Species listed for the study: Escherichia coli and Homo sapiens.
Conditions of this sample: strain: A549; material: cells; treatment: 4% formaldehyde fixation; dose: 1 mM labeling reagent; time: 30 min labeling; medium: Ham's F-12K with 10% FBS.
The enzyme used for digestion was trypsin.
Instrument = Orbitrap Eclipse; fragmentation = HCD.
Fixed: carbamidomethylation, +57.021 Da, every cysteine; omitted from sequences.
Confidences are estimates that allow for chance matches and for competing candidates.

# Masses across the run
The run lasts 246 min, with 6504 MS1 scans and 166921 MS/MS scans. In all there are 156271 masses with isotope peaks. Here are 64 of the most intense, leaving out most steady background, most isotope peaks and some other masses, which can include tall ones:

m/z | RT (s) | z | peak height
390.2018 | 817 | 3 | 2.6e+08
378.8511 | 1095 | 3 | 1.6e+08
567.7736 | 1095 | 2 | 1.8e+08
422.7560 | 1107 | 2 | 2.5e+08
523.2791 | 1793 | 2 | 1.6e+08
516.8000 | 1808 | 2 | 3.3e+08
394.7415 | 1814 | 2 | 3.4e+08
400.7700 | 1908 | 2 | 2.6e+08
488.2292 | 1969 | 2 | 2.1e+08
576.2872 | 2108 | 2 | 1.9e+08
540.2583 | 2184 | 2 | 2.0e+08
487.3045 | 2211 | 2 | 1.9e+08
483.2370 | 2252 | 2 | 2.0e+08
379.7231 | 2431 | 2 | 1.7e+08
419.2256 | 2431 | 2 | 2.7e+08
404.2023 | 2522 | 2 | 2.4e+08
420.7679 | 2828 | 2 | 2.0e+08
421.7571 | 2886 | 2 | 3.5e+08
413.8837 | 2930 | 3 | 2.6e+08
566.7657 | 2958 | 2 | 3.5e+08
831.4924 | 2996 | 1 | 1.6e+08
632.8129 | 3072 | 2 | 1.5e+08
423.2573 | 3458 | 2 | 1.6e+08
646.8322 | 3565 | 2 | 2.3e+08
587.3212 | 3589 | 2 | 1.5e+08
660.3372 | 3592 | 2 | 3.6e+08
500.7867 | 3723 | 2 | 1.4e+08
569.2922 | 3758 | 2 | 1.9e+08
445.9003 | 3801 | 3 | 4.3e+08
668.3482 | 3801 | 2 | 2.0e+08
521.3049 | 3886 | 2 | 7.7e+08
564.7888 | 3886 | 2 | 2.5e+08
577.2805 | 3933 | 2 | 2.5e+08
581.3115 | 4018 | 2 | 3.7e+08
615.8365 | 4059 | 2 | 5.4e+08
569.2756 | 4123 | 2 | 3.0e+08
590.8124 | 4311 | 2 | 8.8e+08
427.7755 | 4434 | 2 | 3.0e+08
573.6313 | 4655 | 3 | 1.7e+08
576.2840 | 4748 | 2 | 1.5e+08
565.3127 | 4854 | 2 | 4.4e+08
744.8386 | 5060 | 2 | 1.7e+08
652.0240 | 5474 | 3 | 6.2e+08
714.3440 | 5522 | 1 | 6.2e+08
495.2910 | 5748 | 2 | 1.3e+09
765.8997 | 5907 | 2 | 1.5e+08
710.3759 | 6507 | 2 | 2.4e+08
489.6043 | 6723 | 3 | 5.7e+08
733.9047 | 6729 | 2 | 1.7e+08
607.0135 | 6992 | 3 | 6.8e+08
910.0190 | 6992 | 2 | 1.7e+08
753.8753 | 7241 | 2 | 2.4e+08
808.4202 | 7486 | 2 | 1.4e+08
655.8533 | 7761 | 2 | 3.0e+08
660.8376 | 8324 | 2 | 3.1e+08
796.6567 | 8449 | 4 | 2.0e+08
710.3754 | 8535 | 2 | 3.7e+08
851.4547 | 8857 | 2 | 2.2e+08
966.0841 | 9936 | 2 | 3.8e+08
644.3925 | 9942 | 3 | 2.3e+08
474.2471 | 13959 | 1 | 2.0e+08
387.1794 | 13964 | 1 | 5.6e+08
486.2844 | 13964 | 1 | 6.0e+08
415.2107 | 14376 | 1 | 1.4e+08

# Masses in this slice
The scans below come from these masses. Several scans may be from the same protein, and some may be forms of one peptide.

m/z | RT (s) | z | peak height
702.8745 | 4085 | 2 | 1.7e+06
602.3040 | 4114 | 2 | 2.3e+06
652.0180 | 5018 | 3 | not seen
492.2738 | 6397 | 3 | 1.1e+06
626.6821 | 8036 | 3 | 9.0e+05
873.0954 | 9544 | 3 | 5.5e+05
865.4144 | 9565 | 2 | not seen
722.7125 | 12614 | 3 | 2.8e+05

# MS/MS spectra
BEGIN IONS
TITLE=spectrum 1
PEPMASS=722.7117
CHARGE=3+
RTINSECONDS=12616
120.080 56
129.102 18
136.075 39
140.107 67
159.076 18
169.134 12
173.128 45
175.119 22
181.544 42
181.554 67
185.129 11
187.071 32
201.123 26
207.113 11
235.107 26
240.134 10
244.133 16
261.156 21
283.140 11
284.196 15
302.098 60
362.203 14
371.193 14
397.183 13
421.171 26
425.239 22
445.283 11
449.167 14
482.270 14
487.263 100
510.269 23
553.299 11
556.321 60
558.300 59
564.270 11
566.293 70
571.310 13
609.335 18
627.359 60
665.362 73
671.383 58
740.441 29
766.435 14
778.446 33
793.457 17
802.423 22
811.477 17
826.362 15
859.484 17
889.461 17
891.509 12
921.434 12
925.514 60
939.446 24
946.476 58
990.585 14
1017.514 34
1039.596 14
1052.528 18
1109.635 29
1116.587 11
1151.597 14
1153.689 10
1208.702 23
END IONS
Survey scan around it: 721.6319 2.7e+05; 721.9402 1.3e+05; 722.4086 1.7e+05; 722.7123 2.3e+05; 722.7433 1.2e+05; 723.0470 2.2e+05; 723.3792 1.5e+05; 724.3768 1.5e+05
Ions assigned: 261.156 = y2 +NK; 362.203 = y3 +T; 566.293 = y5 +GF; 665.362 = y6 +V; 778.446 = y7 +L; 925.514 = y8 +F; 1109.635 = y9 +K(prop); 1208.702 = y10 +V; 859.484 = y15²⁺; 187.071 = b2 +GE; 302.098 = b3 +D; 449.167 = b4 +F; 129.102 = y1-H2O; 766.435 = y13-H2O²⁺; 159.076 = a2; 421.171 = a4; 283.140 = int PAN; 397.183 = int PANN; 445.283 = int K(prop)FL; 510.269 = int PANNI; 609.335 = int PANNIV; 120.080 = F immonium
Best candidate: GEDFPANNIVK(prop)FLVGFTNK 90%

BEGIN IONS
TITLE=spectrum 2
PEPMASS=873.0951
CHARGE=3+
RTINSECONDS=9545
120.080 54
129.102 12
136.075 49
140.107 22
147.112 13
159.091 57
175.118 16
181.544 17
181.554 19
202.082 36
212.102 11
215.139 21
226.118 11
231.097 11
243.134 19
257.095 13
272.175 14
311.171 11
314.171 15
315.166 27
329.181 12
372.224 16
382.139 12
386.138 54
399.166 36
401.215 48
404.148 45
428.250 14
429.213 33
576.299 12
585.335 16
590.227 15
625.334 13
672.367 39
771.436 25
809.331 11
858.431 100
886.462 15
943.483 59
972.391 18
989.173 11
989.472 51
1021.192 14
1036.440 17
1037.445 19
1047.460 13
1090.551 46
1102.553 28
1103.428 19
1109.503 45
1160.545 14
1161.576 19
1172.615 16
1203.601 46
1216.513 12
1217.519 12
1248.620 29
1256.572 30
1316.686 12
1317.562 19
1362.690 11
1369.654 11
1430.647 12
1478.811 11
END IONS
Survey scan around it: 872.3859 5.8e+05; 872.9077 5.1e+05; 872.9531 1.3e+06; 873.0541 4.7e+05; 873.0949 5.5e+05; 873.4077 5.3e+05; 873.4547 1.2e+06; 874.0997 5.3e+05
Ions assigned: 175.118 = y1 +R; 401.215 = y3 +PE; 585.335 = y4 +K(prop); 672.367 = y5 +S; 771.436 = y6 +V; 886.462 = y7 +D; 943.483 = y8 +G; 1090.551 = y9 +F; 1248.620 = y11 +SA; 1109.503 = b10; 1256.572 = b11 +F; 1369.654 = b12 +L; 120.080 = F immonium
Best candidate: VANILHDDCAFLSAFGDVSK(prop)PER 90%

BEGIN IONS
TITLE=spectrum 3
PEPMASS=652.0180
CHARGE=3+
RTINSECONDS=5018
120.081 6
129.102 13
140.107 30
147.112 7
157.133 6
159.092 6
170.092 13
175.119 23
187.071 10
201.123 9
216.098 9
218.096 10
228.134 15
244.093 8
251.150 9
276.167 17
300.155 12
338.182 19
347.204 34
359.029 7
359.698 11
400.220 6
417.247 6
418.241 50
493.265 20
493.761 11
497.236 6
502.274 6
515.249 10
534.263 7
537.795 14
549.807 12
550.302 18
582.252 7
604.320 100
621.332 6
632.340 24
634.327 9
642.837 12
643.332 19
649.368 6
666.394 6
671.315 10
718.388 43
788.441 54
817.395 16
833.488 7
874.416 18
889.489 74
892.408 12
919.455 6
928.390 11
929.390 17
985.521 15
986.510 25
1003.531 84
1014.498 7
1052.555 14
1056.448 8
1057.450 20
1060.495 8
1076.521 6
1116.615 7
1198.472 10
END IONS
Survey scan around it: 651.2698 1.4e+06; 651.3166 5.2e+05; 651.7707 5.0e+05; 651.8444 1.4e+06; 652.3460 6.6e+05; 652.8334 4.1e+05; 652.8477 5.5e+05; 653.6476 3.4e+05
Ions assigned: 175.119 = y1 +R; 417.247 = y3 +LE; 621.332 = y5 +GF; 718.388 = y6 +P; 359.698 = y6²⁺; 550.302 = b4; 649.368 = b5 +V; 833.488 = b6 +K(prop); 400.220 = y3-NH3; 632.340 = b5-NH3; 338.182 = a3; 120.081 = F immonium
Best candidate: EHVK(prop)VK(prop)TSSQPGFLER 35%; else something unlisted 65%

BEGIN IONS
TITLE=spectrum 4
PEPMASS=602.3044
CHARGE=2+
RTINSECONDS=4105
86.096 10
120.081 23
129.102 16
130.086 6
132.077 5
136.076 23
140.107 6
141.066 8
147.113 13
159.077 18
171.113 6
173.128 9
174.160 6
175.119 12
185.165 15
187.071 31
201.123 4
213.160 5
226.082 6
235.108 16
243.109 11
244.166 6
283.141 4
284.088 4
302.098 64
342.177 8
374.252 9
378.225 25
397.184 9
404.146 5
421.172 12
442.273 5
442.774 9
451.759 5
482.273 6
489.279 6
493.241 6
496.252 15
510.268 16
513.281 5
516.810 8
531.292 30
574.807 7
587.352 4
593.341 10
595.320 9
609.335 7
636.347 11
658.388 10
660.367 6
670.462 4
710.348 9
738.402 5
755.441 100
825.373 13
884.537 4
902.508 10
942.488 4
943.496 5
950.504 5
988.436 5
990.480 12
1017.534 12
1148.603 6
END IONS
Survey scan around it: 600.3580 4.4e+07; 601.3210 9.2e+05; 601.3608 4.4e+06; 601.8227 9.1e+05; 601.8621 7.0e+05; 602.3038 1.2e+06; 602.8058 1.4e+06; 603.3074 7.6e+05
Relative to scan 1, the neutral mass is about 962.52 Da lighter. Shared peaks include scan 1's b2 and b3. Moved by the same mass, divided by the ion's charge: scan 1's y9 to 147.113 (y1 here), y15²⁺ to 378.225 (y7²⁺ here).
Ions assigned: 147.113 = y1 +K; 587.352 = y5; 658.388 = y6 +A; 755.441 = y7 +P; 378.225 = y7²⁺; 902.508 = y8 +F; 451.759 = y8²⁺; 1017.534 = y9 +D; 187.071 = b2 +GE; 302.098 = b3 +D; 129.102 = y1-H2O; 130.086 = y1-NH3; 284.088 = b3-H2O; 159.077 = a2; 185.165 = int IV-CO; 213.160 = int IV; 283.141 = int PAN; 397.184 = int PANN; 510.268 = int PANNI; 609.335 = int PANNIV; 86.096 = L/I immonium; 120.081 = F immonium
Best candidate: GEDFPANNIVK 99%
Likely co-fragmented peptide: NQVAMNPTNTVFDAKR (3+, m/z 602.64): 175.119 = y1; 243.109 = b2; 342.177 = b3; 374.252 = y3; 489.279 = y4; 636.347 = y5; 950.504 = y8; 1148.603 = y10

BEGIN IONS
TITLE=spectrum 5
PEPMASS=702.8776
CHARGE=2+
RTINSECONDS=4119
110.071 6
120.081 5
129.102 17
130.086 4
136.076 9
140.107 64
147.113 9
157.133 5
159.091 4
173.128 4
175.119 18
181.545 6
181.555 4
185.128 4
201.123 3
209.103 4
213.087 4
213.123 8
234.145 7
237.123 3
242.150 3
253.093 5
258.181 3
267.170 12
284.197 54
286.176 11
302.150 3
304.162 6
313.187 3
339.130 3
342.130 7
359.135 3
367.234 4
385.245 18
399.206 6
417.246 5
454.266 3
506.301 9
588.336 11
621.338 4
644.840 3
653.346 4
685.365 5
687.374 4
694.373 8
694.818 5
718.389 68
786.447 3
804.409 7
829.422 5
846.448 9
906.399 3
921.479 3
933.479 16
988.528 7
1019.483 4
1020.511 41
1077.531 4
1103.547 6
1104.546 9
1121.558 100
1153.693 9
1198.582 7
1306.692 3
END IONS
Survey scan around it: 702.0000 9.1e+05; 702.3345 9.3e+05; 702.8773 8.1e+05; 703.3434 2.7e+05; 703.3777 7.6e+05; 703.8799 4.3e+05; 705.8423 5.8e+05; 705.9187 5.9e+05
Ions assigned: 175.119 = y1 +R; 304.162 = y2 +E; 417.246 = y3 +L; 621.338 = y5 +GF; 718.389 = y6 +P; 846.448 = y7 +Q; 933.479 = y8 +S; 1020.511 = y9 +S; 1121.558 = y10 +T; 653.346 = y11²⁺ +K(prop); 284.197 = b2 +VK(prop); 385.245 = b3 +T; 687.374 = b6 +SSQ; 829.422 = y7-NH3; 1103.547 = y10-H2O; 267.170 = b2-NH3; 367.234 = b3-H2O; 454.266 = b4-H2O; 258.181 = int K(prop)T-CO; 286.176 = int K(prop)T; 302.150 = int PGF; 120.081 = F immonium
Best candidate: VK(prop)TSSQPGFLER 90%

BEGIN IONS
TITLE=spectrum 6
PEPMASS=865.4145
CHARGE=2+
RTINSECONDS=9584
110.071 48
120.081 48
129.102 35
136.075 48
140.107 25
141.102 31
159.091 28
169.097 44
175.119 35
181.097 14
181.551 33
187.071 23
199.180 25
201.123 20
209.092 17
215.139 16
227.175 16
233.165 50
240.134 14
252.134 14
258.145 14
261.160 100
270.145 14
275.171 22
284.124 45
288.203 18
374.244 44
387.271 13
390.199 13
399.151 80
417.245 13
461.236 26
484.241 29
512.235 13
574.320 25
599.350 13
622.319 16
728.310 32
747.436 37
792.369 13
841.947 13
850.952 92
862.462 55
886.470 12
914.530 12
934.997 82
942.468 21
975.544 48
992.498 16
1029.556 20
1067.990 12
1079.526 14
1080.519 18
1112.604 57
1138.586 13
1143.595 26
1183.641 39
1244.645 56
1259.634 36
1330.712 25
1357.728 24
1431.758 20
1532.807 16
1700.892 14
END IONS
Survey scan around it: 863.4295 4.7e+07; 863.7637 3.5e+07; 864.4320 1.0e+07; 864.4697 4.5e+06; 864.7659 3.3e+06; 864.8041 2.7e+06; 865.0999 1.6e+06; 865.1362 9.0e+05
Ions assigned: no ion series assigned
Best candidate: unidentified

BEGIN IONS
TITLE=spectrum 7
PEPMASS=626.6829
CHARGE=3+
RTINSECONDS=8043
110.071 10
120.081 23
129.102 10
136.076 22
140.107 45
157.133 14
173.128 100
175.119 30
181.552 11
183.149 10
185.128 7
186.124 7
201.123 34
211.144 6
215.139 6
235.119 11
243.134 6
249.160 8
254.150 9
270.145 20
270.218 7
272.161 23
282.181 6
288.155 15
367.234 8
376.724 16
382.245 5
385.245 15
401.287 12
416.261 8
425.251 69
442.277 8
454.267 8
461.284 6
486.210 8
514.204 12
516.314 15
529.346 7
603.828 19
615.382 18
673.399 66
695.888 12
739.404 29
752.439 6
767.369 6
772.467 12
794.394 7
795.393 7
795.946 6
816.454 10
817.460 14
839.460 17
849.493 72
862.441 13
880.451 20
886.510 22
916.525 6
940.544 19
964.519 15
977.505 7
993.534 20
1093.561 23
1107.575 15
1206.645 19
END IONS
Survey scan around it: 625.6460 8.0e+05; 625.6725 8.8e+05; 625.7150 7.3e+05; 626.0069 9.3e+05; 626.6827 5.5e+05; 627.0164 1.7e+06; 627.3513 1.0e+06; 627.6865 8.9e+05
Ions assigned: 175.119 = y1 +R; 401.287 = y3 +II; 516.314 = y4 +D; 615.382 = y5 +V; 752.439 = y6 +H; 376.724 = y6²⁺; 849.493 = y7 +P; 425.251 = y7²⁺; 964.519 = y8 +D; 1093.561 = y9 +E; 1206.645 = y10 +L; 603.828 = y10²⁺; 695.888 = y11²⁺ +K(prop); 739.404 = y12²⁺ +S; 795.946 = y13²⁺ +L; 839.460 = y14²⁺ +S; 201.123 = b2 +SL; 288.155 = b3 +S; 270.145 = b3-H2O; 173.128 = a2; 215.139 = int LE-CO; 235.119 = int PH; 243.134 = int LE; 254.150 = int SK(prop)-H2O; 272.161 = int SK(prop); 367.234 = int LSK(prop)-H2O; 385.245 = int LSK(prop); 110.071 = H immonium
Best candidate: SLSLSK(prop)LEDPHVDIIR 90%

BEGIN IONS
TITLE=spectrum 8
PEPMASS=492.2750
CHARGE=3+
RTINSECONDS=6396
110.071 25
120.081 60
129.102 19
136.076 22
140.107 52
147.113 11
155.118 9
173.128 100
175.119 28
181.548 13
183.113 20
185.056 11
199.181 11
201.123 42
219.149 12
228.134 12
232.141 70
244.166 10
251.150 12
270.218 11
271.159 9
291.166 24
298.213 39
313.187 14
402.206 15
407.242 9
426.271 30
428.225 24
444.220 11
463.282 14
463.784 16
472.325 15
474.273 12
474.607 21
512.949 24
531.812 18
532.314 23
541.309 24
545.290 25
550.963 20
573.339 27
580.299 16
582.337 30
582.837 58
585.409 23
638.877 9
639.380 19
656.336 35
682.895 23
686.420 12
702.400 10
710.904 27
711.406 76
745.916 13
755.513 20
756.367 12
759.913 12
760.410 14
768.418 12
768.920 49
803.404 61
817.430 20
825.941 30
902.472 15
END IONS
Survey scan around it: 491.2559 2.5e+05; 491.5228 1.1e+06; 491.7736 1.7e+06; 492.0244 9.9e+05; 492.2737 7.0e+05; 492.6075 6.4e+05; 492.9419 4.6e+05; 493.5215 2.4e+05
Ions assigned: 147.113 = y1 +K; 291.166 = y3 +SG; 428.225 = y4 +H; 541.309 = y5 +L; 271.159 = y5²⁺; 656.336 = y6 +D; 803.404 = y7 +F; 402.206 = y7²⁺; 902.472 = y8 +V; 298.213 = b2 +LK(prop); 426.271 = b3 +Q; 573.339 = b4 +F; 129.102 = y1-H2O; 580.299 = y10-H2O²⁺; 270.218 = a2; 110.071 = H immonium; 120.081 = F immonium
Best candidate: LK(prop)QFVFDLHSGK 90%

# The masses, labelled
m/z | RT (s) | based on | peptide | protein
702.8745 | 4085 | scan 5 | VK(prop)TSSQPGFLER | TMEM43
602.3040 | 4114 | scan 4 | GEDFPANNIVK | SSR1
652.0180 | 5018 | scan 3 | EHVK(prop)VK(prop)TSSQPGFLER (only a guess) | TMEM43, if the peptide is right
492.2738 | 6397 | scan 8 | LK(prop)QFVFDLHSGK | ERP44
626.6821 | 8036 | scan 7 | SLSLSK(prop)LEDPHVDIIR | TMEM43
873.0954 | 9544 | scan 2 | VANILHDDCAFLSAFGDVSK(prop)PER | ERP44
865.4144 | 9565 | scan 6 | unknown | -
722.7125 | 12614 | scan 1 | GEDFPANNIVK(prop)FLVGFTNK | SSR1

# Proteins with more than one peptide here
- Scans 1 and 4: 2 peptides of Translocon-associated protein subunit alpha (SSR1, P43307). These scans cover residues 92-110 of its 286 residues.
- Scans 2 and 8: 2 peptides of Endoplasmic reticulum resident protein 44 (ERP44, Q9BS26). These scans cover residues 181-203 and 344-355 of its 406 residues.
- Scans 5 and 7: 2 peptides of Transmembrane protein 43 (TMEM43, Q9BTV4). These scans cover residues 17-28 and 205-220 of its 400 residues. Scan 3 may belong here too.